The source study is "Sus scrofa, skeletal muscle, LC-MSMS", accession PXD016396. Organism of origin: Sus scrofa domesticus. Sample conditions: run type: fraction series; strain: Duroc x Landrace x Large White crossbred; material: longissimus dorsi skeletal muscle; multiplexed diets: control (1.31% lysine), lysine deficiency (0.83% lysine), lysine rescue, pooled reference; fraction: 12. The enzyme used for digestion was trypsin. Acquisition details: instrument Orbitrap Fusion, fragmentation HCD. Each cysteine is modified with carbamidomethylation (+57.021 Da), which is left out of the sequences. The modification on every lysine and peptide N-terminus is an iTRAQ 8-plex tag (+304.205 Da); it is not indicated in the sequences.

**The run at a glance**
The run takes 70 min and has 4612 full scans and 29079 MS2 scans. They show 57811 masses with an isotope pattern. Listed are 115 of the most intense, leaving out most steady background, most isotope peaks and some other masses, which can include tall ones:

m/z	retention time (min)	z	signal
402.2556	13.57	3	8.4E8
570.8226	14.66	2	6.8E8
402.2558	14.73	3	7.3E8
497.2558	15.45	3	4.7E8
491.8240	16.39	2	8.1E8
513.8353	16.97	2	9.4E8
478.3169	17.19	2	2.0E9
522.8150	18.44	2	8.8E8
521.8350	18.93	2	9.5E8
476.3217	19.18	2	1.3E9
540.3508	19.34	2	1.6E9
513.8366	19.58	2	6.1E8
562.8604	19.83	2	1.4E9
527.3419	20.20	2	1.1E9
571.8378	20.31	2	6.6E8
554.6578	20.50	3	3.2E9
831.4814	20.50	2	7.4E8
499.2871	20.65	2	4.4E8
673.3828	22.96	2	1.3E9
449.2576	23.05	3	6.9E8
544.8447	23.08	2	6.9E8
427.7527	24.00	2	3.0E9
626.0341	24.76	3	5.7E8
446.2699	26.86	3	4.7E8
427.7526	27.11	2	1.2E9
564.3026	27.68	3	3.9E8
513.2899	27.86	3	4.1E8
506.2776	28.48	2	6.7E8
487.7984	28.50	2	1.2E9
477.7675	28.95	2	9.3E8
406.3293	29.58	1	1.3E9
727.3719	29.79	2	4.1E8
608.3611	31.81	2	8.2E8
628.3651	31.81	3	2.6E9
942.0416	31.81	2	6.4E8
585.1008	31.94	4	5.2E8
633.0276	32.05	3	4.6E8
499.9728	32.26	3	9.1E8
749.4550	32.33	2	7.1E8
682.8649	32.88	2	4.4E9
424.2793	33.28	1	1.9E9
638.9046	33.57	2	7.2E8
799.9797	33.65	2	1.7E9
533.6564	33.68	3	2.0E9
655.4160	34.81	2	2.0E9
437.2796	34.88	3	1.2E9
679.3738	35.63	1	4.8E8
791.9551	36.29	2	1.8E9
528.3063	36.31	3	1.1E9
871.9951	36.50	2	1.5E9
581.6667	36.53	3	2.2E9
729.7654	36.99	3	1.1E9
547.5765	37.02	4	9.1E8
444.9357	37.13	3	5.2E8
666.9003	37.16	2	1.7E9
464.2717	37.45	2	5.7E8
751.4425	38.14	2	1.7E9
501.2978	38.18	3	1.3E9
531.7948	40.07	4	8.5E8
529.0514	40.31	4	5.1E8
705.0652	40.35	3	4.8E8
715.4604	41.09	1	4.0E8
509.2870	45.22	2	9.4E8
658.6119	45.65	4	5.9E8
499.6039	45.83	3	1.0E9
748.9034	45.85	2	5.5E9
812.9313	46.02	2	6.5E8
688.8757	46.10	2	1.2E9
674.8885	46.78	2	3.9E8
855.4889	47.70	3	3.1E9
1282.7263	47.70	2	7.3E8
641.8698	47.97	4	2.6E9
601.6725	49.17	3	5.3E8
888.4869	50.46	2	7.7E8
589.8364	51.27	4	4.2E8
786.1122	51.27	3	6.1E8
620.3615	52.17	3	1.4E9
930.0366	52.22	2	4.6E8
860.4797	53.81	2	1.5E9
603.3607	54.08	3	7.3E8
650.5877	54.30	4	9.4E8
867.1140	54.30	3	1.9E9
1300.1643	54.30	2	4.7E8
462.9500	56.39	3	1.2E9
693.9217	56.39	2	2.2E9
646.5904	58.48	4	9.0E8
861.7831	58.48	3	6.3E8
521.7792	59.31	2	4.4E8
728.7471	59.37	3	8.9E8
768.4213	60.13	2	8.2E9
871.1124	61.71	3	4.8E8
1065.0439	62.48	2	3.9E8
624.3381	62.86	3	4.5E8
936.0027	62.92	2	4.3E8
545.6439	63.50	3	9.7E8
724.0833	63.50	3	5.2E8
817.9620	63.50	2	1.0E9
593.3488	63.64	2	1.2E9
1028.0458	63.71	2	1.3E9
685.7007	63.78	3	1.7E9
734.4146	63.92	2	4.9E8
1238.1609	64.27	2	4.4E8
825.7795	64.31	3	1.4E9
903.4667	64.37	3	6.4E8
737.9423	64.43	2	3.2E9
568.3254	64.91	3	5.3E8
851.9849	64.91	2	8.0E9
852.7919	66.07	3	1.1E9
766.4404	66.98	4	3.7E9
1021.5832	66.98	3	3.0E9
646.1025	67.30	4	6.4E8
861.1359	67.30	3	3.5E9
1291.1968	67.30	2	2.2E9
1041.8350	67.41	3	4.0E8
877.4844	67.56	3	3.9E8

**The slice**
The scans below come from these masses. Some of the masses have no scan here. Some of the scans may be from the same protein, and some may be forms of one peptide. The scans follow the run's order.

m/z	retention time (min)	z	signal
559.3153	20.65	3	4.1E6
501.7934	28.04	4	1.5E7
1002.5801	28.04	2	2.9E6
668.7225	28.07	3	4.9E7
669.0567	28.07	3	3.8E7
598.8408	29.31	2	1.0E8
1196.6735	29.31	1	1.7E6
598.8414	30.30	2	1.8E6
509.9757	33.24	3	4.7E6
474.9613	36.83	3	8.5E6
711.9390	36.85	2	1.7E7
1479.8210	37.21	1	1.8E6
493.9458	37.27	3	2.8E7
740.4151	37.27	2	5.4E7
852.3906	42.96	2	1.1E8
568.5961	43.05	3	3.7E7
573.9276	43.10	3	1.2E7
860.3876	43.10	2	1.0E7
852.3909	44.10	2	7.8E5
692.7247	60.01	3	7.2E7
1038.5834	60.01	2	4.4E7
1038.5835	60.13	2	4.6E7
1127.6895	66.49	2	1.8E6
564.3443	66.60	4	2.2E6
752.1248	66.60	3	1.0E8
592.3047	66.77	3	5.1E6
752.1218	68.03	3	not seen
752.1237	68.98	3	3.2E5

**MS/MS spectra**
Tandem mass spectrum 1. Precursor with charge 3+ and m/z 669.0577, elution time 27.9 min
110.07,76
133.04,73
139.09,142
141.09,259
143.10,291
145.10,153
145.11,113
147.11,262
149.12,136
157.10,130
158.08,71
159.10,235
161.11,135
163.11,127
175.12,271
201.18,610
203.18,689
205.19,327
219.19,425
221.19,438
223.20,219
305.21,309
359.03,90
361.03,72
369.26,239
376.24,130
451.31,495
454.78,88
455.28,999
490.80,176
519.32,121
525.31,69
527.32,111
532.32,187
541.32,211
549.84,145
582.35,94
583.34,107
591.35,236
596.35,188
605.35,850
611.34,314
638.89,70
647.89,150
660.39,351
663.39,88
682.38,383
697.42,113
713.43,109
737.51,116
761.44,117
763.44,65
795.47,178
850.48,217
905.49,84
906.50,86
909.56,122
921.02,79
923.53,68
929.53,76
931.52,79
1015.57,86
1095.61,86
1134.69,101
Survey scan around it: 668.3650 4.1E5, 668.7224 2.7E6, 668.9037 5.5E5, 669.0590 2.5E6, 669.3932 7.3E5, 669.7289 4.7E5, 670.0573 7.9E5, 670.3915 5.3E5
Leading candidate: KGDATQLACK via the M+1 peak, probability 99%
Labelled peaks:
| m/z | ion |
|---|---|
| 133.04 | immonium C(cam) |
| 369.26 | b1++ |
| 451.31 | y1 |
| 455.28 | b3++ |
| 490.80 | b4++ |
| 532.32 | b5-H2O++ |
| 541.32 | b5++ |
| 596.35 | b6-H2O++ |
| 605.35 | b6++ |
| 611.34 | y2 |
| 682.38 | y3 |
| 697.42 | b8++ |
| 737.51 | b1 |
| 795.47 | y4 |
| 906.50 | y5-NH3 |
| 909.56 | b3 |
| 923.53 | y5 |
| 1095.61 | y7 |

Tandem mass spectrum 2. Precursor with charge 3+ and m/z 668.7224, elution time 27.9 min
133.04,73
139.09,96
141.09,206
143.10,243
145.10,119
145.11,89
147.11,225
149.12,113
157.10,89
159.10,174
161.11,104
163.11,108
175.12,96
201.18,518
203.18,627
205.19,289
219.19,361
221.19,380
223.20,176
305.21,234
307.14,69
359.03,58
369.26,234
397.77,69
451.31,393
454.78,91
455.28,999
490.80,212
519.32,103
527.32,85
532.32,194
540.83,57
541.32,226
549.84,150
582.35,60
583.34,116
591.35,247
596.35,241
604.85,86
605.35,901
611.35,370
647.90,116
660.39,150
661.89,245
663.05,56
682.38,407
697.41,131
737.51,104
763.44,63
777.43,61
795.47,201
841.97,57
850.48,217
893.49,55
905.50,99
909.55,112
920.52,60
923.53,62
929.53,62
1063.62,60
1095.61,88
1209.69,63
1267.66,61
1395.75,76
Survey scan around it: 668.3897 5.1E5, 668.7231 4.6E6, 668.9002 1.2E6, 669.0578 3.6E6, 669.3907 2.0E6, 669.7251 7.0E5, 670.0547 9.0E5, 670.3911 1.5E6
Leading candidate: KGDATQLACK, probability 99%
Labelled peaks:
| m/z | ion |
|---|---|
| 133.04 | immonium C(cam) |
| 369.26 | b1++ |
| 397.77 | b2++ |
| 451.31 | y1 |
| 455.28 | b3++ |
| 490.80 | b4++ |
| 532.32 | b5-H2O++ |
| 541.32 | b5++ |
| 596.35 | b6-H2O++ |
| 605.35 | b6++ |
| 611.35 | y2 |
| 661.89 | b7++ |
| 663.05 | parent-NH3+++ |
| 682.38 | y3 |
| 697.41 | b8++ |
| 737.51 | b1 |
| 777.43 | b9++ |
| 795.47 | y4 |
| 909.55 | b3 |
| 923.53 | y5 |
| 1063.62 | b5-H2O |
| 1095.61 | y7 |
| 1209.69 | b6 |
| 1267.66 | y9 |

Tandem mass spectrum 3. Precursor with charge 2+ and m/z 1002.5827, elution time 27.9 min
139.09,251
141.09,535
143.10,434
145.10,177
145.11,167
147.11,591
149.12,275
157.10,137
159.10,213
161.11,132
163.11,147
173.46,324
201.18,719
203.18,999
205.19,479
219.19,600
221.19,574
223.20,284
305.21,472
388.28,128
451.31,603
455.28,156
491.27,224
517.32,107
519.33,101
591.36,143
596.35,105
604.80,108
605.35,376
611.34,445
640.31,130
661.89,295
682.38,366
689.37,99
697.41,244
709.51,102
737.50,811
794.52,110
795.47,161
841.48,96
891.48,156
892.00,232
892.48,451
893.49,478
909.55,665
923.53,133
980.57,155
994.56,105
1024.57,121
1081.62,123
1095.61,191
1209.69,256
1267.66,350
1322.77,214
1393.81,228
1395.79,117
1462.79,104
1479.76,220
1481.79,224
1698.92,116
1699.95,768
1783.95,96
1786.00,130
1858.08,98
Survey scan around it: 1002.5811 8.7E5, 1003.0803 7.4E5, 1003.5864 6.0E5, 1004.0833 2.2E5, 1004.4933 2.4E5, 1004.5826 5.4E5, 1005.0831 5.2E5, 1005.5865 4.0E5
The same neutral mass as scan 2, in a different charge state and at about the same time. Shared peaks include scan 2's b8++, y1, y2, y3, y4, y5, y7 and y9.
Leading candidate: KGDATQLACK, probability 99%
Labelled peaks:
| m/z | ion |
|---|---|
| 305.21 | whole tag |
| 451.31 | y1 |
| 596.35 | b6-H2O++ |
| 605.35 | b6++ |
| 611.34 | y2 |
| 661.89 | b7++ |
| 682.38 | y3 |
| 697.41 | b8++ |
| 709.51 | a1 |
| 737.50 | b1 |
| 794.52 | b2 |
| 795.47 | y4 |
| 909.55 | b3 |
| 923.53 | y5 |
| 980.57 | b4 |
| 1024.57 | y6 |
| 1081.62 | b5 |
| 1095.61 | y7 |
| 1209.69 | b6 |
| 1267.66 | y9 |
| 1322.77 | b7 |
| 1393.81 | b8 |

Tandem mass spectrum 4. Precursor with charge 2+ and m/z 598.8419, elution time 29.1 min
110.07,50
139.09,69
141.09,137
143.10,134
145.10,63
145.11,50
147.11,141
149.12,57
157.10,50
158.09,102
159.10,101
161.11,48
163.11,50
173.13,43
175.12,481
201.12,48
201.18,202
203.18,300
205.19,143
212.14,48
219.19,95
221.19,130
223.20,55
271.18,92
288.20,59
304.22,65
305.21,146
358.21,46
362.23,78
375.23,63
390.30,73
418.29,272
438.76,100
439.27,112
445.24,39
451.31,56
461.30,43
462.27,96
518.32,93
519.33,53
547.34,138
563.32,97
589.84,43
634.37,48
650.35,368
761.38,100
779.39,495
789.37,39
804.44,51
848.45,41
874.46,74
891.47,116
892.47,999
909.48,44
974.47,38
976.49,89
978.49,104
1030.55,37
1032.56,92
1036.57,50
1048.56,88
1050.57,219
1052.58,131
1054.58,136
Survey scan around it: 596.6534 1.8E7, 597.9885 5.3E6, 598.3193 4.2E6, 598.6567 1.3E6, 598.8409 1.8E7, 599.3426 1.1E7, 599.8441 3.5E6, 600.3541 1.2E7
Leading candidate: IESTSSLR, probability 99%
Labelled peaks:
| m/z | ion |
|---|---|
| 158.09 | y1-NH3 |
| 175.12 | y1 |
| 271.18 | y2-NH3 |
| 288.20 | y2 |
| 358.21 | y3-NH3 |
| 375.23 | y3 |
| 390.30 | a1 |
| 418.29 | b1 |
| 445.24 | y4-NH3 |
| 462.27 | y4 |
| 547.34 | b2 |
| 563.32 | y5 |
| 589.84 | parent-H2O++ |
| 634.37 | b3 |
| 650.35 | y6 |
| 761.38 | y7-H2O |
| 779.39 | y7 |
| 804.44 | b5-H2O |
| 891.47 | b6-H2O |
| 909.48 | b6 |

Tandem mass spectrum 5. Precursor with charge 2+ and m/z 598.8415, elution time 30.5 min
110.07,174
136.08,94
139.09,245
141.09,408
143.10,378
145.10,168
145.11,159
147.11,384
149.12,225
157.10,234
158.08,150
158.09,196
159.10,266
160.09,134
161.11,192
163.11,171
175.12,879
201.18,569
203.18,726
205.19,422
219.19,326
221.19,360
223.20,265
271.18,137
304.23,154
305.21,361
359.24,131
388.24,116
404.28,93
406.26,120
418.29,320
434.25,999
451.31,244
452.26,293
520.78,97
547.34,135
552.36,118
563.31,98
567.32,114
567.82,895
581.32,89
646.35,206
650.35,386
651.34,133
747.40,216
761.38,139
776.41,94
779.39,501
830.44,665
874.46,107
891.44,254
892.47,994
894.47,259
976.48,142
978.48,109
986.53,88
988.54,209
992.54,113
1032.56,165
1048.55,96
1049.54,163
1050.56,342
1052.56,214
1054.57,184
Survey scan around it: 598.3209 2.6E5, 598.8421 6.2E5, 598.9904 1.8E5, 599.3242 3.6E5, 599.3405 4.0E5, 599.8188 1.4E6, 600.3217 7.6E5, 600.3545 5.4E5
The same precursor as scan 4. Recurring here: scan 4's b1, b2, y1, y5, y6 and y7.
Leading candidate: IESTSSLR, probability 98%
Labelled peaks:
| m/z | ion |
|---|---|
| 158.09 | y1-NH3 |
| 175.12 | y1 |
| 271.18 | y2-NH3 |
| 418.29 | b1 |
| 547.34 | b2 |
| 563.31 | y5 |
| 650.35 | y6 |
| 761.38 | y7-H2O |
| 779.39 | y7 |

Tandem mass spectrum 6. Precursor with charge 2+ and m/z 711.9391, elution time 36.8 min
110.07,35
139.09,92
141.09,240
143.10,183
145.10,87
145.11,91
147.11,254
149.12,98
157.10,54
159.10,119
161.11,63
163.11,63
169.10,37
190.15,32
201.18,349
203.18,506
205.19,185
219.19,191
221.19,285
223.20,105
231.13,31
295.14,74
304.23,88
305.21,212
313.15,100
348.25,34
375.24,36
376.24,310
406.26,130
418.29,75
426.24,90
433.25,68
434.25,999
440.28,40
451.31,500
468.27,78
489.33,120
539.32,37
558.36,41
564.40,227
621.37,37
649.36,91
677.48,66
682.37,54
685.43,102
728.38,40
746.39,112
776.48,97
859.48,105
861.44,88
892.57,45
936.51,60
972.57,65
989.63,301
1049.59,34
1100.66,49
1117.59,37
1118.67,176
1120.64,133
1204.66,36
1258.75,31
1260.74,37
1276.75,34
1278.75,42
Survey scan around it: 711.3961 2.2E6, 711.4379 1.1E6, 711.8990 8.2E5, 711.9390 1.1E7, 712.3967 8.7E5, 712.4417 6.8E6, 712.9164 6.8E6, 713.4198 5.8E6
Leading candidate: EPSQLLK, probability 95%
Labelled peaks:
| m/z | ion |
|---|---|
| 295.14 | internal-PSQ-H2O |
| 313.15 | internal-PSQ |
| 406.26 | a1 |
| 426.24 | internal-PSQL |
| 434.25 | b1 |
| 451.31 | y1 |
| 564.40 | y2 |
| 677.48 | y3 |
| 728.38 | b4-H2O |
| 746.39 | b4 |
| 859.48 | b5 |
| 892.57 | y5 |
| 972.57 | b6 |
| 989.63 | y6 |

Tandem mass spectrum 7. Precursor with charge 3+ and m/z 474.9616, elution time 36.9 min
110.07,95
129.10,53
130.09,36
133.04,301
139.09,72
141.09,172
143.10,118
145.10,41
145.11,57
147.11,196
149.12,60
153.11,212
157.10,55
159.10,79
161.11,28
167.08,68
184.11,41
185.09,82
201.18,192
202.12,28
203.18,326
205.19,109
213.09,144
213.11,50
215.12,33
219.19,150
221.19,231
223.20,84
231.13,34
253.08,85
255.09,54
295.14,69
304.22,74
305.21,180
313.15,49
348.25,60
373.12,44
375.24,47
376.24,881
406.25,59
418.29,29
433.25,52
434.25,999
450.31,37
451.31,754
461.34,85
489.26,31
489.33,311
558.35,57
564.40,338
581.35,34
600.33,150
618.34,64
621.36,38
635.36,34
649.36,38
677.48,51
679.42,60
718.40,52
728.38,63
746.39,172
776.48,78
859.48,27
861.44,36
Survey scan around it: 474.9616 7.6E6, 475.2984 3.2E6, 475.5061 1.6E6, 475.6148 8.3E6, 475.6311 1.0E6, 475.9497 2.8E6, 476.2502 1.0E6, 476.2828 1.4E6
The same neutral mass as scan 6, at another charge and at about the same time. Recurring here: scan 6's b1, b4, b5, y1, y2 and y3.
Leading candidate: EPSQLLK, probability 98%
Labelled peaks:
| m/z | ion |
|---|---|
| 295.14 | internal-PSQ-H2O |
| 313.15 | internal-PSQ |
| 406.25 | a1 |
| 434.25 | b1 |
| 451.31 | y1 |
| 564.40 | y2 |
| 600.33 | b3-H2O |
| 618.34 | b3 |
| 677.48 | y3 |
| 718.40 | a4 |
| 728.38 | b4-H2O |
| 746.39 | b4 |
| 859.48 | b5 |

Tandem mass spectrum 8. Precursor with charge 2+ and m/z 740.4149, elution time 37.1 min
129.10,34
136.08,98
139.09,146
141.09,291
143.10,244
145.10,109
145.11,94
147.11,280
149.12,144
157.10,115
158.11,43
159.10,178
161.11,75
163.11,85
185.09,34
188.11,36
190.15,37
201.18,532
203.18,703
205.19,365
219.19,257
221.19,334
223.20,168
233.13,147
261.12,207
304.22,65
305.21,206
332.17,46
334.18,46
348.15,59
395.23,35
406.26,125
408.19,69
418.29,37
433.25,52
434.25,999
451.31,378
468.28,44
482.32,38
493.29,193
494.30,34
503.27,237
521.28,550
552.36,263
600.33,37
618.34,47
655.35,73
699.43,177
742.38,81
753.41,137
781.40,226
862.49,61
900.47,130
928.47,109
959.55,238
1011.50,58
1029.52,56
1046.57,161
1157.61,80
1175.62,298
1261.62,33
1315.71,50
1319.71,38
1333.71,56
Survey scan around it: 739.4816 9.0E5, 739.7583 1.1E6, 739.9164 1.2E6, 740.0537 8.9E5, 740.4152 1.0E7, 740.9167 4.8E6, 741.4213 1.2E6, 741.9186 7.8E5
Leading candidate: ESPYFTK, probability 99%
Labelled peaks:
| m/z | ion |
|---|---|
| 136.08 | immonium Y |
| 348.15 | internal-SPY |
| 406.26 | a1 |
| 408.19 | internal-PYF |
| 434.25 | b1 |
| 451.31 | y1 |
| 493.29 | a2 |
| 503.27 | b2-H2O |
| 521.28 | b2 |
| 552.36 | y2 |
| 600.33 | b3-H2O |
| 618.34 | b3 |
| 699.43 | y3 |
| 753.41 | a4 |
| 781.40 | b4 |
| 862.49 | y4 |
| 900.47 | a5 |
| 928.47 | b5 |
| 959.55 | y5 |
| 1011.50 | b6-H2O |
| 1029.52 | b6 |
| 1046.57 | y6 |

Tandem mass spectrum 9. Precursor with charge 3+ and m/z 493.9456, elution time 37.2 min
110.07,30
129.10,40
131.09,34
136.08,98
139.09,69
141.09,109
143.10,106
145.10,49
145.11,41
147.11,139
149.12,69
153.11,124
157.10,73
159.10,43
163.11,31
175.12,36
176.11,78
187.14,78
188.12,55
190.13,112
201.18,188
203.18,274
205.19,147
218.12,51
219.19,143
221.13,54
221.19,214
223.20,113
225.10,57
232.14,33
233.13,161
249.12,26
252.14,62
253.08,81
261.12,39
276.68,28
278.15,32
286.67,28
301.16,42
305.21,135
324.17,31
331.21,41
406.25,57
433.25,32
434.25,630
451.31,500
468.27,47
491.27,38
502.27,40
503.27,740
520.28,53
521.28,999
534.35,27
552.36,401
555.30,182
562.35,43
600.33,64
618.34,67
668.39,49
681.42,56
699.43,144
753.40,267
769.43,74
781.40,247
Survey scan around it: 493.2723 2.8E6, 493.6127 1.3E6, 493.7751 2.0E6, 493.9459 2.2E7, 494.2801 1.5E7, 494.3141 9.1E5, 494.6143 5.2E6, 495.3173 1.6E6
Same neutral mass as scan 8, at another charge and at about the same time. The peaks in common include scan 8's b1, b2, b3, b4, y1, y2 and y3.
Leading candidate: ESPYFTK, probability 99%
Labelled peaks:
| m/z | ion |
|---|---|
| 136.08 | immonium Y |
| 221.13 | internal-FT-CO |
| 233.13 | internal-PY-CO |
| 249.12 | internal-FT |
| 261.12 | internal-PY |
| 276.68 | y2++ |
| 305.21 | whole tag |
| 406.25 | a1 |
| 434.25 | b1 |
| 451.31 | y1 |
| 503.27 | b2-H2O |
| 521.28 | b2 |
| 534.35 | y2-H2O |
| 552.36 | y2 |
| 600.33 | b3-H2O |
| 618.34 | b3 |
| 681.42 | y3-H2O |
| 699.43 | y3 |
| 753.40 | a4 |
| 781.40 | b4 |

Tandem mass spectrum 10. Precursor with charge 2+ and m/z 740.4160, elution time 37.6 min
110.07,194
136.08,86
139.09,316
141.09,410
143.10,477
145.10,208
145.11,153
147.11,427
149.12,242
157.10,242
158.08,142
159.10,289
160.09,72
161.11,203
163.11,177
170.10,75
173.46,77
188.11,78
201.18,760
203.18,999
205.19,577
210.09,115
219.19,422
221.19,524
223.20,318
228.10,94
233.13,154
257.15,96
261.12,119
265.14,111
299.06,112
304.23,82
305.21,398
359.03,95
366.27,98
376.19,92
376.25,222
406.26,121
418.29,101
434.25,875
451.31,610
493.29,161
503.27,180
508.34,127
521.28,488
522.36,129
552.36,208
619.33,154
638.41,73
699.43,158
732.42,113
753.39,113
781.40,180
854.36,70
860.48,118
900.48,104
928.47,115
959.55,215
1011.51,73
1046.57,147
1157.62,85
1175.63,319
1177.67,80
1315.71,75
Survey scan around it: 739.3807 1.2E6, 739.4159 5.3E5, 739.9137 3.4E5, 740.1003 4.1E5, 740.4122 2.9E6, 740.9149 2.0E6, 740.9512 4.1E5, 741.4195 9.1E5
Same precursor as scan 8 and at about the same time. Recurring here: scan 8's b2, b4, b5, y1, y2, y3, y5 and y6.
Leading candidate: ESPYFTK, probability 95%
Labelled peaks:
| m/z | ion |
|---|---|
| 136.08 | immonium Y |
| 305.21 | whole tag |
| 406.26 | a1 |
| 434.25 | b1 |
| 451.31 | y1 |
| 493.29 | a2 |
| 503.27 | b2-H2O |
| 521.28 | b2 |
| 552.36 | y2 |
| 699.43 | y3 |
| 781.40 | b4 |
| 928.47 | b5 |
| 959.55 | y5 |
| 1011.51 | b6-H2O |
| 1046.57 | y6 |

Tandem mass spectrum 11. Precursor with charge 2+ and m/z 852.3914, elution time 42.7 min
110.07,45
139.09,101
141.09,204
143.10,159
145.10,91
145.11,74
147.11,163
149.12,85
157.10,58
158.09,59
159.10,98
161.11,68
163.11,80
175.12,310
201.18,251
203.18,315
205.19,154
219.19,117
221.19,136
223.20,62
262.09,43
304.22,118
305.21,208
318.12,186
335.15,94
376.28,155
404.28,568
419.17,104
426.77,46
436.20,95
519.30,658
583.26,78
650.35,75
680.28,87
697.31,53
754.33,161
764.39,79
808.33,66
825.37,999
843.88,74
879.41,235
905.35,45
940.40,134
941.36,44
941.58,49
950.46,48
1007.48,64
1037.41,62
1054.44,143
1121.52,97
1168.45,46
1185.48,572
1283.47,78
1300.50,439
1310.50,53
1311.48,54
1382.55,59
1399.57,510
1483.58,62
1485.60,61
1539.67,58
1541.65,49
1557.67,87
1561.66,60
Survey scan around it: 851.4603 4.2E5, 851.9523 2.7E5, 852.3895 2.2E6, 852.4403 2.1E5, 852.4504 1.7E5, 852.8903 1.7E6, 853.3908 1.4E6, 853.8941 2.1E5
Leading candidate: VDMNDAGNFTCR, probability 99%
Labelled peaks:
| m/z | ion |
|---|---|
| 158.09 | y1-NH3 |
| 175.12 | y1 |
| 262.09 | internal-TC |
| 318.12 | y2-NH3 |
| 335.15 | y2 |
| 376.28 | a1 |
| 404.28 | b1 |
| 419.17 | y3-NH3 |
| 436.20 | y3 |
| 519.30 | b2 |
| 583.26 | y4 |
| 650.35 | b3 |
| 680.28 | y5-NH3 |
| 697.31 | y5 |
| 754.33 | y6 |
| 764.39 | b4 |
| 808.33 | y7-NH3 |
| 825.37 | y7 |
| 843.88 | parent-NH3++ |
| 879.41 | b5 |
| 940.40 | y8 |
| 950.46 | b6 |
| 1007.48 | b7 |
| 1037.41 | y9-NH3 |
| 1054.44 | y9 |
| 1121.52 | b8 |
| 1168.45 | y10-NH3 |
| 1185.48 | y10 |
| 1283.47 | y11-NH3 |
| 1300.50 | y11 |

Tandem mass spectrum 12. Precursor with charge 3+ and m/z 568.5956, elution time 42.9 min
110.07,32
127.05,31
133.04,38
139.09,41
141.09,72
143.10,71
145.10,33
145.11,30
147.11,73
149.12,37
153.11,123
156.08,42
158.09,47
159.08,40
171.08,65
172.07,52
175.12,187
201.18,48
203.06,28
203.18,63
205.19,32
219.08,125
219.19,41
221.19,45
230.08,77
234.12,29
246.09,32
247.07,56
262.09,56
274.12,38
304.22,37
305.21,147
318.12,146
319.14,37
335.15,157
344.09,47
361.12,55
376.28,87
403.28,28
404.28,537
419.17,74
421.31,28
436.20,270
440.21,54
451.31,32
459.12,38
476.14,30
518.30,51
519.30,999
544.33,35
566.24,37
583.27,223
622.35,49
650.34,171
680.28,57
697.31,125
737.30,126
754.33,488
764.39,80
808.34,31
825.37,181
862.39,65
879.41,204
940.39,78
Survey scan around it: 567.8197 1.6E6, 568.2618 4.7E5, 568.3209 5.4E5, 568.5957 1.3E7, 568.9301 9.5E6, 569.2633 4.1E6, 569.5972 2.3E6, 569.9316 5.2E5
The same neutral mass as scan 11, at another charge and at about the same time. Recurring here: that scan's y1, y2, y3, y4, y5, y6, y7 and y8.
Leading candidate: VDMNDAGNFTCR, probability 99%
Labelled peaks:
| m/z | ion |
|---|---|
| 133.04 | immonium C(cam) |
| 158.09 | y1-NH3 |
| 172.07 | internal-GN |
| 175.12 | y1 |
| 219.08 | internal-DM-CO |
| 230.08 | internal-ND |
| 246.09 | internal-MN |
| 247.07 | internal-DM |
| 262.09 | internal-TC |
| 318.12 | y2-NH3 |
| 319.14 | internal-GNF |
| 335.15 | y2 |
| 361.12 | internal-DMN |
| 376.28 | a1 |
| 419.17 | y3-NH3 |
| 436.20 | y3 |
| 476.14 | internal-DMND |
| 519.30 | b2 |
| 566.24 | y4-NH3 |
| 583.27 | y4 |
| 622.35 | a3 |
| 650.34 | b3 |
| 680.28 | y5-NH3 |
| 697.31 | y5 |
| 737.30 | y6-NH3 |
| 754.33 | y6 |
| 764.39 | b4 |
| 808.34 | y7-NH3 |
| 825.37 | y7 |
| 862.39 | b5-NH3 |
| 879.41 | b5 |
| 940.39 | y8 |

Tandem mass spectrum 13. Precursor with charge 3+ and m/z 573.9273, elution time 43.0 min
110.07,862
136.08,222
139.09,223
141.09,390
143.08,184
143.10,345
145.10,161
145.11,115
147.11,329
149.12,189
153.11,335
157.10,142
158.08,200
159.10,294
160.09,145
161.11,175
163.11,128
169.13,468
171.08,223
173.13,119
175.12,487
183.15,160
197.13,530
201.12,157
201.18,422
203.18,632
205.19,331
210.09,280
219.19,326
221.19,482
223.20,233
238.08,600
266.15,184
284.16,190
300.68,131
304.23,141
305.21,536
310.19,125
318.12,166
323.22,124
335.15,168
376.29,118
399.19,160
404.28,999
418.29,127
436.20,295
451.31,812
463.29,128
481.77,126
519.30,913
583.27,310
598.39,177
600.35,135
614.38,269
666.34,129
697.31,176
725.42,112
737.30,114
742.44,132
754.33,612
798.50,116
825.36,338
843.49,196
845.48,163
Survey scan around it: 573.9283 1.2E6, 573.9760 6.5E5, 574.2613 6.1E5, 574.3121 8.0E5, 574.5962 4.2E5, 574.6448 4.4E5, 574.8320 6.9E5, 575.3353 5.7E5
Compared with scan 11, the neutral mass is about 15.99 Da heavier. Shared peaks include that scan's b2, y1, y2, y3, y4, y5, y6 and y7. Shifted by that mass: scan 11's b3 to 666.34.
Leading candidate: VDM[Oxidation]NDAGNFTCR, probability 99%
Labelled peaks:
| m/z | ion |
|---|---|
| 175.12 | y1 |
| 210.09 | y3-NH3++ |
| 318.12 | y2-NH3 |
| 335.15 | y2 |
| 376.29 | a1 |
| 404.28 | b1 |
| 436.20 | y3 |
| 519.30 | b2 |
| 583.27 | y4 |
| 666.34 | b3 |
| 697.31 | y5 |
| 737.30 | y6-NH3 |
| 754.33 | y6 |
| 825.36 | y7 |

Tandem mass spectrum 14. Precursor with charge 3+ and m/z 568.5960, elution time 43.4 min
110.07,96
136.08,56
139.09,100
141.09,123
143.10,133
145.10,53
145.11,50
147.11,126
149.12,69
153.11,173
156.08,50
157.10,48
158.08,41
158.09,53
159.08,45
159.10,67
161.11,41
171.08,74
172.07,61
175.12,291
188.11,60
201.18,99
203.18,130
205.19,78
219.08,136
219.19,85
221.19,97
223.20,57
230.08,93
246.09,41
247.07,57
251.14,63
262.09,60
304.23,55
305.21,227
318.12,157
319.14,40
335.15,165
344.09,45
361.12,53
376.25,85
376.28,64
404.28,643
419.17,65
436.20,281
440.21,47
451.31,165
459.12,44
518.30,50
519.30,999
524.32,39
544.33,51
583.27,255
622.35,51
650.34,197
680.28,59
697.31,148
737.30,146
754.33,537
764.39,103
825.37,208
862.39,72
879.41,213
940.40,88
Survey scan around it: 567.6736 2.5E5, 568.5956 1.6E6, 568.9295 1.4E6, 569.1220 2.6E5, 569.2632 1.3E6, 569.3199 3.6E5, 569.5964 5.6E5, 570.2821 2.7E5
Same precursor as scan 12 and at about the same time. Recurring here: that scan's y1, y2, y3, y4, y5, y6, y7 and y8.
Leading candidate: VDMNDAGNFTCR, probability 99%
Labelled peaks:
| m/z | ion |
|---|---|
| 158.09 | y1-NH3 |
| 172.07 | internal-GN |
| 175.12 | y1 |
| 219.08 | internal-DM-CO |
| 230.08 | internal-ND |
| 246.09 | internal-MN |
| 247.07 | internal-DM |
| 262.09 | internal-TC |
| 318.12 | y2-NH3 |
| 319.14 | internal-GNF |
| 335.15 | y2 |
| 361.12 | internal-DMN |
| 376.28 | a1 |
| 419.17 | y3-NH3 |
| 436.20 | y3 |
| 519.30 | b2 |
| 583.27 | y4 |
| 622.35 | a3 |
| 650.34 | b3 |
| 680.28 | y5-NH3 |
| 697.31 | y5 |
| 737.30 | y6-NH3 |
| 754.33 | y6 |
| 764.39 | b4 |
| 825.37 | y7 |
| 862.39 | b5-NH3 |
| 879.41 | b5 |
| 940.40 | y8 |

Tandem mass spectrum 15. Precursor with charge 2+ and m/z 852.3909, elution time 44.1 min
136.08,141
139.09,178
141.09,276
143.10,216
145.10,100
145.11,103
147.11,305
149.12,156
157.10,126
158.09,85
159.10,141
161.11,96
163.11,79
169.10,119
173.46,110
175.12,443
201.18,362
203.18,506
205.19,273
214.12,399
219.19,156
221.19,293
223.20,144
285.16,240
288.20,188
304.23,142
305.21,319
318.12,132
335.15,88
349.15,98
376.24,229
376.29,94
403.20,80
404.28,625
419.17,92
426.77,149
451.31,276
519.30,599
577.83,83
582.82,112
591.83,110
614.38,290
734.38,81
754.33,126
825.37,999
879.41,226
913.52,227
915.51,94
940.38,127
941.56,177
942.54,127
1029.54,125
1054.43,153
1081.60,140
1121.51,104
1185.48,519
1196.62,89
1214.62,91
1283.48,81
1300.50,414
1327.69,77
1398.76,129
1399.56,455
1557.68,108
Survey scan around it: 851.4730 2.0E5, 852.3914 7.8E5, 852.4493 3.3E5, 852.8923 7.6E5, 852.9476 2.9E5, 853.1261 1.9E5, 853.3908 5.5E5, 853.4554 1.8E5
Same precursor as scan 11. Shared peaks include that scan's y1, y2, y6, y7, y8, y9, y10 and y11.
Leading candidate: VDMNDAGNFTCR, probability 99%
Labelled peaks:
| m/z | ion |
|---|---|
| 158.09 | y1-NH3 |
| 175.12 | y1 |
| 318.12 | y2-NH3 |
| 335.15 | y2 |
| 376.29 | a1 |
| 404.28 | b1 |
| 419.17 | y3-NH3 |
| 519.30 | b2 |
| 754.33 | y6 |
| 825.37 | y7 |
| 879.41 | b5 |
| 940.38 | y8 |
| 1054.43 | y9 |
| 1121.51 | b8 |
| 1185.48 | y10 |
| 1283.48 | y11-NH3 |
| 1300.50 | y11 |

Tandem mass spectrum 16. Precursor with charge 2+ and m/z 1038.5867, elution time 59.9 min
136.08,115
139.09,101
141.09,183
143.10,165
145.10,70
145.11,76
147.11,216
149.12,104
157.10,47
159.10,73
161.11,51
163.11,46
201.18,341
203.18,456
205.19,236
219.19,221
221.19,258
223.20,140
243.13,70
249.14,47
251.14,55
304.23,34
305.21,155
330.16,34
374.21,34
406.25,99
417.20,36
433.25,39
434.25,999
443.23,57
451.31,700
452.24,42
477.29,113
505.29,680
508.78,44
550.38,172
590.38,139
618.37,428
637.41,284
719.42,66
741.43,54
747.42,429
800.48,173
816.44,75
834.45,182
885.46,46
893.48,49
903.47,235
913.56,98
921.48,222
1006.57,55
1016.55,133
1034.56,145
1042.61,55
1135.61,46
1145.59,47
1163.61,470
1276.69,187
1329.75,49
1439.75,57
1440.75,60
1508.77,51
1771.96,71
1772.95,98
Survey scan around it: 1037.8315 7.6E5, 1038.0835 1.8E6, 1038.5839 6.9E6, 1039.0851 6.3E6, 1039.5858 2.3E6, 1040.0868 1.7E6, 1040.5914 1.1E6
Leading candidate: EALESSLELYSVK, probability 99%
Labelled peaks:
| m/z | ion |
|---|---|
| 136.08 | immonium Y |
| 243.13 | internal-LE |
| 330.16 | internal-LES |
| 406.25 | a1 |
| 434.25 | b1 |
| 451.31 | y1 |
| 477.29 | a2 |
| 505.29 | b2 |
| 550.38 | y2 |
| 590.38 | a3 |
| 618.37 | b3 |
| 637.41 | y3 |
| 719.42 | a4 |
| 747.42 | b4 |
| 800.48 | y4 |
| 816.44 | b5-H2O |
| 834.45 | b5 |
| 893.48 | a6 |
| 903.47 | b6-H2O |
| 913.56 | y5 |
| 921.48 | b6 |
| 1006.57 | a7 |
| 1016.55 | b7-H2O |
| 1034.56 | b7 |
| 1042.61 | y6 |
| 1135.61 | a8 |
| 1145.59 | b8-H2O |
| 1163.61 | b8 |
| 1276.69 | b9 |
| 1329.75 | y9 |
| 1439.75 | b10 |
| 1440.75 | b10 M+1 |
| 1508.77 | b11-H2O |

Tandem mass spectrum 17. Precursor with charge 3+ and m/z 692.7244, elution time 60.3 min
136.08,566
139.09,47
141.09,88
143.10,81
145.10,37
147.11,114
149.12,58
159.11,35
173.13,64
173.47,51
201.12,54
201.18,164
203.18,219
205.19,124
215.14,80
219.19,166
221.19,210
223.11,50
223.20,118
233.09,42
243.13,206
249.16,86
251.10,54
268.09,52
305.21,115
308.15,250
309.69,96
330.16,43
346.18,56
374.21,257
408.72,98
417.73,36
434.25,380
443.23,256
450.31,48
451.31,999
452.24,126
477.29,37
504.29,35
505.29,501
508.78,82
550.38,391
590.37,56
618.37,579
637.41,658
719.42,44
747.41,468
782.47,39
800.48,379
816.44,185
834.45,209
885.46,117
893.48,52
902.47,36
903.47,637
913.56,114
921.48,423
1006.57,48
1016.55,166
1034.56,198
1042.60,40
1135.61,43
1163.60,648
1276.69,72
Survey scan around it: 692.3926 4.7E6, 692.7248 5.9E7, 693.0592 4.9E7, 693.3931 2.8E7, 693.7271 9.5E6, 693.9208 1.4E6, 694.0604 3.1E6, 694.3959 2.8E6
Same neutral mass as scan 16, at another charge and at about the same time. Recurring here: scan 16's b8, b9, y1, y2, y3, y4, y5 and y6.
Leading candidate: EALESSLELYSVK, probability 99%
Labelled peaks:
| m/z | ion |
|---|---|
| 136.08 | immonium Y |
| 173.13 | internal-SL-CO |
| 201.12 | internal-SL |
| 215.14 | internal-LE-CO |
| 243.13 | internal-LE |
| 330.16 | internal-LES |
| 434.25 | b1 |
| 451.31 | y1 |
| 477.29 | a2 |
| 505.29 | b2 |
| 550.38 | y2 |
| 590.37 | a3 |
| 618.37 | b3 |
| 637.41 | y3 |
| 719.42 | a4 |
| 747.41 | b4 |
| 782.47 | y4-H2O |
| 800.48 | y4 |
| 816.44 | b5-H2O |
| 834.45 | b5 |
| 893.48 | a6 |
| 903.47 | b6-H2O |
| 913.56 | y5 |
| 921.48 | b6 |
| 1006.57 | a7 |
| 1016.55 | b7-H2O |
| 1034.56 | b7 |
| 1042.60 | y6 |
| 1135.61 | a8 |
| 1163.60 | b8 |
| 1276.69 | b9 |

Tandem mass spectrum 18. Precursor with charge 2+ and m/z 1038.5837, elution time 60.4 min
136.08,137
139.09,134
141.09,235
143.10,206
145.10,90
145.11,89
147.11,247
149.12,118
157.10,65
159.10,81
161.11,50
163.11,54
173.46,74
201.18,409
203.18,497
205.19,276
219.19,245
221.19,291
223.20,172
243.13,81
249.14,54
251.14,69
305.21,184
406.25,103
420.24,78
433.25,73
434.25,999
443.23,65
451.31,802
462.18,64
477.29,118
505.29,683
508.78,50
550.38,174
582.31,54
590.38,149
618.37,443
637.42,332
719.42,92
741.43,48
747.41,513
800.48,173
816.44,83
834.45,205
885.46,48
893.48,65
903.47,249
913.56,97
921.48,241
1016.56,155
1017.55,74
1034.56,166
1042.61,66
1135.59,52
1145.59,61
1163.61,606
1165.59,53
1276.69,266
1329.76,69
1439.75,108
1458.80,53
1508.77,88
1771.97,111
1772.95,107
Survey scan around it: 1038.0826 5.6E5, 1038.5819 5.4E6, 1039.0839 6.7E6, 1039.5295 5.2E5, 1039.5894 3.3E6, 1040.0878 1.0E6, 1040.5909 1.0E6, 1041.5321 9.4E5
Same neutral mass as scan 17, at another charge and at about the same time. Recurring here: that scan's b8, b9, y1, y2, y3, y4, y5 and y6.
Leading candidate: EALESSLELYSVK, probability 99%
Labelled peaks:
| m/z | ion |
|---|---|
| 136.08 | immonium Y |
| 243.13 | internal-LE |
| 406.25 | a1 |
| 434.25 | b1 |
| 451.31 | y1 |
| 477.29 | a2 |
| 505.29 | b2 |
| 550.38 | y2 |
| 590.38 | a3 |
| 618.37 | b3 |
| 637.42 | y3 |
| 719.42 | a4 |
| 747.41 | b4 |
| 800.48 | y4 |
| 816.44 | b5-H2O |
| 834.45 | b5 |
| 893.48 | a6 |
| 903.47 | b6-H2O |
| 913.56 | y5 |
| 921.48 | b6 |
| 1016.56 | b7-H2O |
| 1034.56 | b7 |
| 1042.61 | y6 |
| 1145.59 | b8-H2O |
| 1163.61 | b8 |
| 1276.69 | b9 |
| 1329.76 | y9 |
| 1439.75 | b10 |
| 1458.80 | y10 |
| 1508.77 | b11-H2O |

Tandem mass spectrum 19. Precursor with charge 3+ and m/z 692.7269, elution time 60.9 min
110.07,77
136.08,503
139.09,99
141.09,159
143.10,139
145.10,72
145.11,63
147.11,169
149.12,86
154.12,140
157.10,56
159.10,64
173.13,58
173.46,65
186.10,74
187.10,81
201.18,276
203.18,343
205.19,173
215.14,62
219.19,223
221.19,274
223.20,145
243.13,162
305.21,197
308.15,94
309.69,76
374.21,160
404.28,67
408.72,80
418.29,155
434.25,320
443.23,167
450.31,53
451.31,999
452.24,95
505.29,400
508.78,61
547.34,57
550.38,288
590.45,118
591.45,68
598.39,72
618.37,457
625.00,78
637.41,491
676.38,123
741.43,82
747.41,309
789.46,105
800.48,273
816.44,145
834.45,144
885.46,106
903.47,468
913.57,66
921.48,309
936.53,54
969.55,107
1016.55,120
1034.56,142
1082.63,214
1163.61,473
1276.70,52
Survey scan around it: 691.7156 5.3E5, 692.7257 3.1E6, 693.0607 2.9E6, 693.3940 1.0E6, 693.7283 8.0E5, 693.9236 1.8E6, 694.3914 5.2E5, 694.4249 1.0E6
The same neutral mass as scan 16, at another charge. Recurring here: that scan's b7, b8, b9, y1, y2, y3, y4 and y5.
Leading candidate: EALESSLELYSVK, probability 99%
Labelled peaks:
| m/z | ion |
|---|---|
| 136.08 | immonium Y |
| 243.13 | internal-LE |
| 434.25 | b1 |
| 451.31 | y1 |
| 505.29 | b2 |
| 550.38 | y2 |
| 618.37 | b3 |
| 637.41 | y3 |
| 747.41 | b4 |
| 800.48 | y4 |
| 816.44 | b5-H2O |
| 834.45 | b5 |
| 903.47 | b6-H2O |
| 913.57 | y5 |
| 921.48 | b6 |
| 1016.55 | b7-H2O |
| 1034.56 | b7 |
| 1163.61 | b8 |
| 1276.70 | b9 |

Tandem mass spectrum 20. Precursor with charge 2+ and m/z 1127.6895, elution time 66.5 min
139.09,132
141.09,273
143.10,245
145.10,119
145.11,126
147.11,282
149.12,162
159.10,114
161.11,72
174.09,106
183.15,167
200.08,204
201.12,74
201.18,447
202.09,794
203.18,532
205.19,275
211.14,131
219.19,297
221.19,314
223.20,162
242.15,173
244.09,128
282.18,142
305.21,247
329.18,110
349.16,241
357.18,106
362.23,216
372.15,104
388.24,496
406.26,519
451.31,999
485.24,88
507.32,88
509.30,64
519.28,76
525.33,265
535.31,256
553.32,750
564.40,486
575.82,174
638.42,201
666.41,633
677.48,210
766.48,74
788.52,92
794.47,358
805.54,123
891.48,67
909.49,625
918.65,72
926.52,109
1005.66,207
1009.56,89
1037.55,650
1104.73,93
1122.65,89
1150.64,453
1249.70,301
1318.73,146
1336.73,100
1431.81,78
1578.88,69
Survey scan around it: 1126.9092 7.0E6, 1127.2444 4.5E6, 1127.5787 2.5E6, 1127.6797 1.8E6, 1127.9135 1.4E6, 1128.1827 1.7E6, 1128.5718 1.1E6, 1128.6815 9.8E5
Leading candidate: TFIQDQLVSLQILK, probability 99%
Labelled peaks:
| m/z | ion |
|---|---|
| 201.12 | internal-SL |
| 242.15 | internal-IQ |
| 244.09 | internal-QD |
| 329.18 | internal-SLQ |
| 357.18 | internal-IQD |
| 372.15 | internal-QDQ |
| 406.26 | b1 |
| 451.31 | y1 |
| 485.24 | internal-IQDQ |
| 525.33 | a2 |
| 535.31 | b2-H2O |
| 553.32 | b2 |
| 564.40 | y2 |
| 638.42 | a3 |
| 666.41 | b3 |
| 677.48 | y3 |
| 788.52 | y4-NH3 |
| 794.47 | b4 |
| 805.54 | y4 |
| 891.48 | b5-H2O |
| 909.49 | b5 |
| 1005.66 | y6 |
| 1009.56 | a6 |
| 1037.55 | b6 |
| 1104.73 | y7 |
| 1122.65 | a7 |
| 1150.64 | b7 |
| 1249.70 | b8 |
| 1318.73 | b9-H2O |
| 1336.73 | b9 |
| 1431.81 | b10-H2O |

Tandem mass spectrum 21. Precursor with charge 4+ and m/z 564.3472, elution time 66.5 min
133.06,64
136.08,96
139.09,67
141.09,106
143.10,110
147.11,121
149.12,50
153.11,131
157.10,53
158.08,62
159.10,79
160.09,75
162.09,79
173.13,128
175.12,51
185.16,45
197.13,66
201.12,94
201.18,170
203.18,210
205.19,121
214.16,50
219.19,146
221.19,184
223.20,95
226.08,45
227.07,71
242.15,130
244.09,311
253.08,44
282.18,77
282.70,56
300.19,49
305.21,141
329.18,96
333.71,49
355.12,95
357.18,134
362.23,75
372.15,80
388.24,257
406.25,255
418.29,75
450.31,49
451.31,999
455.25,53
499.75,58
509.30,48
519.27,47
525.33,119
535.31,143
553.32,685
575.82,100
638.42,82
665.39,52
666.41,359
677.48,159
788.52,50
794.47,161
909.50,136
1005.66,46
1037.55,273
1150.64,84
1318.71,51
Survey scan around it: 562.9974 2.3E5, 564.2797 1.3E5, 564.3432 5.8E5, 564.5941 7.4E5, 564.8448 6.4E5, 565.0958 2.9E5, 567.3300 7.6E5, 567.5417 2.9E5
Same neutral mass as scan 20, at another charge and at about the same time. Shared peaks include scan 20's b3, b4, b5, b6, b7, y1, y3 and y6.
Leading candidate: TFIQDQLVSLQILK, probability 99%
Labelled peaks:
| m/z | ion |
|---|---|
| 242.15 | internal-IQ |
| 244.09 | internal-QD |
| 282.18 | internal-LVS-H2O |
| 282.70 | y2++ |
| 300.19 | internal-LVS |
| 329.18 | internal-SLQ |
| 406.25 | b1 |
| 451.31 | y1 |
| 525.33 | a2 |
| 535.31 | b2-H2O |
| 553.32 | b2 |
| 638.42 | a3 |
| 666.41 | b3 |
| 677.48 | y3 |
| 788.52 | y4-NH3 |
| 794.47 | b4 |
| 909.50 | b5 |
| 1005.66 | y6 |
| 1037.55 | b6 |
| 1150.64 | b7 |
| 1318.71 | b9-H2O |

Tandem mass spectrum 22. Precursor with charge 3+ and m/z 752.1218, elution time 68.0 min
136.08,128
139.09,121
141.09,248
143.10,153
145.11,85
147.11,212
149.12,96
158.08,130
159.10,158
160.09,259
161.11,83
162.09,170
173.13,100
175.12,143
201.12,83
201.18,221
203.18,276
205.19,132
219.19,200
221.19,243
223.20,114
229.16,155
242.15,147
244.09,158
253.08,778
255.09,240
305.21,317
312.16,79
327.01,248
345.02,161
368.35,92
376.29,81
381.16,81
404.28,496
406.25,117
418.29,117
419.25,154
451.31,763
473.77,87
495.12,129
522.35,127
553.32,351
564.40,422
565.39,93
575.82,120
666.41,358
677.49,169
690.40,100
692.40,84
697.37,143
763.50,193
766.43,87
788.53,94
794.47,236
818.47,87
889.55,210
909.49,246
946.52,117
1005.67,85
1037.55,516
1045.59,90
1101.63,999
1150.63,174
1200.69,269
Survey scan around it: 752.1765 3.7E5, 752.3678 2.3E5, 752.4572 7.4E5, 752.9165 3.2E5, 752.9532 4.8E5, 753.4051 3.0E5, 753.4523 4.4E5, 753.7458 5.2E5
The same neutral mass as scan 21, at another charge, but 2 min later. The peaks in common include scan 21's b3, b4, b5, b6, b7, y1, y3 and y6.
Leading candidate: TFIQDQLVSLQILK, probability 99%
Labelled peaks:
| m/z | ion |
|---|---|
| 406.25 | b1 |
| 451.31 | y1 |
| 553.32 | b2 |
| 564.40 | y2 |
| 666.41 | b3 |
| 677.49 | y3 |
| 788.53 | y4-NH3 |
| 794.47 | b4 |
| 909.49 | b5 |
| 1005.67 | y6 |
| 1037.55 | b6 |
| 1150.63 | b7 |

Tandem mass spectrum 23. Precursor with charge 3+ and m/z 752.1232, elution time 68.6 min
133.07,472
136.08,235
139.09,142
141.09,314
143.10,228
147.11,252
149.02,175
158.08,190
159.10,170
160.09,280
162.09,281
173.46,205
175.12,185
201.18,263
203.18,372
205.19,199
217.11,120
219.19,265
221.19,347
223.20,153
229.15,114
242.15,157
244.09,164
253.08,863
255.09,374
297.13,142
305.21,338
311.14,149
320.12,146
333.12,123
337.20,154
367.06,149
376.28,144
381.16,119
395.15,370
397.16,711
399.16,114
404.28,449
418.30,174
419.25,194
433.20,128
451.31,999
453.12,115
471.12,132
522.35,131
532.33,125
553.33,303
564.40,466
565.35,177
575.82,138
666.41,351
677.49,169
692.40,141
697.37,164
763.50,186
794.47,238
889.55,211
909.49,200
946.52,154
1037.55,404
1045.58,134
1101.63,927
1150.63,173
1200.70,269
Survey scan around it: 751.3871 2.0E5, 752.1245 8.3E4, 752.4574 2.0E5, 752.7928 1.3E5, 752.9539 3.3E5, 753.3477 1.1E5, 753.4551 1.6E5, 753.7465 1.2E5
Same precursor as scan 22. Recurring here: that scan's b3, b4, b5, b6, b7, y1, y2 and y3.
Leading candidate: TFIQDQLVSLQILK, probability 99%
Labelled peaks:
| m/z | ion |
|---|---|
| 451.31 | y1 |
| 553.33 | b2 |
| 564.40 | y2 |
| 666.41 | b3 |
| 677.49 | y3 |
| 794.47 | b4 |
| 909.49 | b5 |
| 1037.55 | b6 |
| 1150.63 | b7 |

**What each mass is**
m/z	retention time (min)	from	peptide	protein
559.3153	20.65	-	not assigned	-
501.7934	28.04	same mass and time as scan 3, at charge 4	KGDATQLACK	Ig-like domain-containing protein (A0A5G2QM05)
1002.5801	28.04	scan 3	KGDATQLACK	Ig-like domain-containing protein (A0A5G2QM05)
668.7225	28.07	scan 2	KGDATQLACK	Ig-like domain-containing protein (A0A5G2QM05)
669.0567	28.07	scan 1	KGDATQLACK via the M+1 peak	Ig-like domain-containing protein (A0A5G2QM05)
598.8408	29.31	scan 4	IESTSSLR	Ig-like domain-containing protein (A0A5G2QM05)
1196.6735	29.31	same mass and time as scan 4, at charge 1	IESTSSLR	Ig-like domain-containing protein (A0A5G2QM05)
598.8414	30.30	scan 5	IESTSSLR	Ig-like domain-containing protein (A0A5G2QM05)
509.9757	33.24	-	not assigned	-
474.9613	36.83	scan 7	EPSQLLK	Ig-like domain-containing protein (A0A5G2QM05)
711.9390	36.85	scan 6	EPSQLLK	Ig-like domain-containing protein (A0A5G2QM05)
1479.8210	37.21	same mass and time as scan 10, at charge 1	ESPYFTK	Ig-like domain-containing protein (A0A5G2QM05)
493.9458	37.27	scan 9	ESPYFTK	Ig-like domain-containing protein (A0A5G2QM05)
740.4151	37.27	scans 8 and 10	ESPYFTK	Ig-like domain-containing protein (A0A5G2QM05)
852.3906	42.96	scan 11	VDMNDAGNFTCR	Ig-like domain-containing protein (A0A5G2QM05)
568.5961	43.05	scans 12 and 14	VDMNDAGNFTCR	Ig-like domain-containing protein (A0A5G2QM05)
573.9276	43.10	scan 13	VDM[Oxidation]NDAGNFTCR	Ig-like domain-containing protein (A0A5G2QM05)
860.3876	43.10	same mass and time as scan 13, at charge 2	VDM[Oxidation]NDAGNFTCR	Ig-like domain-containing protein (A0A5G2QM05)
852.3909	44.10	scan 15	VDMNDAGNFTCR	Ig-like domain-containing protein (A0A5G2QM05)
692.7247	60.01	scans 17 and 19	EALESSLELYSVK	Ig-like domain-containing protein (A0A5G2QM05)
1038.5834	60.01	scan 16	EALESSLELYSVK	Ig-like domain-containing protein (A0A5G2QM05)
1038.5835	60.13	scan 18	EALESSLELYSVK	Ig-like domain-containing protein (A0A5G2QM05)
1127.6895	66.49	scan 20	TFIQDQLVSLQILK	Ig-like domain-containing protein (A0A5G2QM05)
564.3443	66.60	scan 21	TFIQDQLVSLQILK	Ig-like domain-containing protein (A0A5G2QM05)
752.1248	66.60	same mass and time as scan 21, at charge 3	TFIQDQLVSLQILK	Ig-like domain-containing protein (A0A5G2QM05)
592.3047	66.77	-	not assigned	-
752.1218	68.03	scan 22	TFIQDQLVSLQILK	Ig-like domain-containing protein (A0A5G2QM05)
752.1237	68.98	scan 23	TFIQDQLVSLQILK	Ig-like domain-containing protein (A0A5G2QM05)

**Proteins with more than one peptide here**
- Scans 1, 2, 3, 4, 5, 6, 7, 8, 9, 10, 11, 12, 13, 14, 15, 16, 17, 18, 19, 20, 21, 22 and 23: 7 peptides of Ig-like domain-containing protein (A0A5G2QM05). These scans cover residues 134-145, 216-228, 265-281, 350-356, 400-413 and 451-458 of its 545 residues.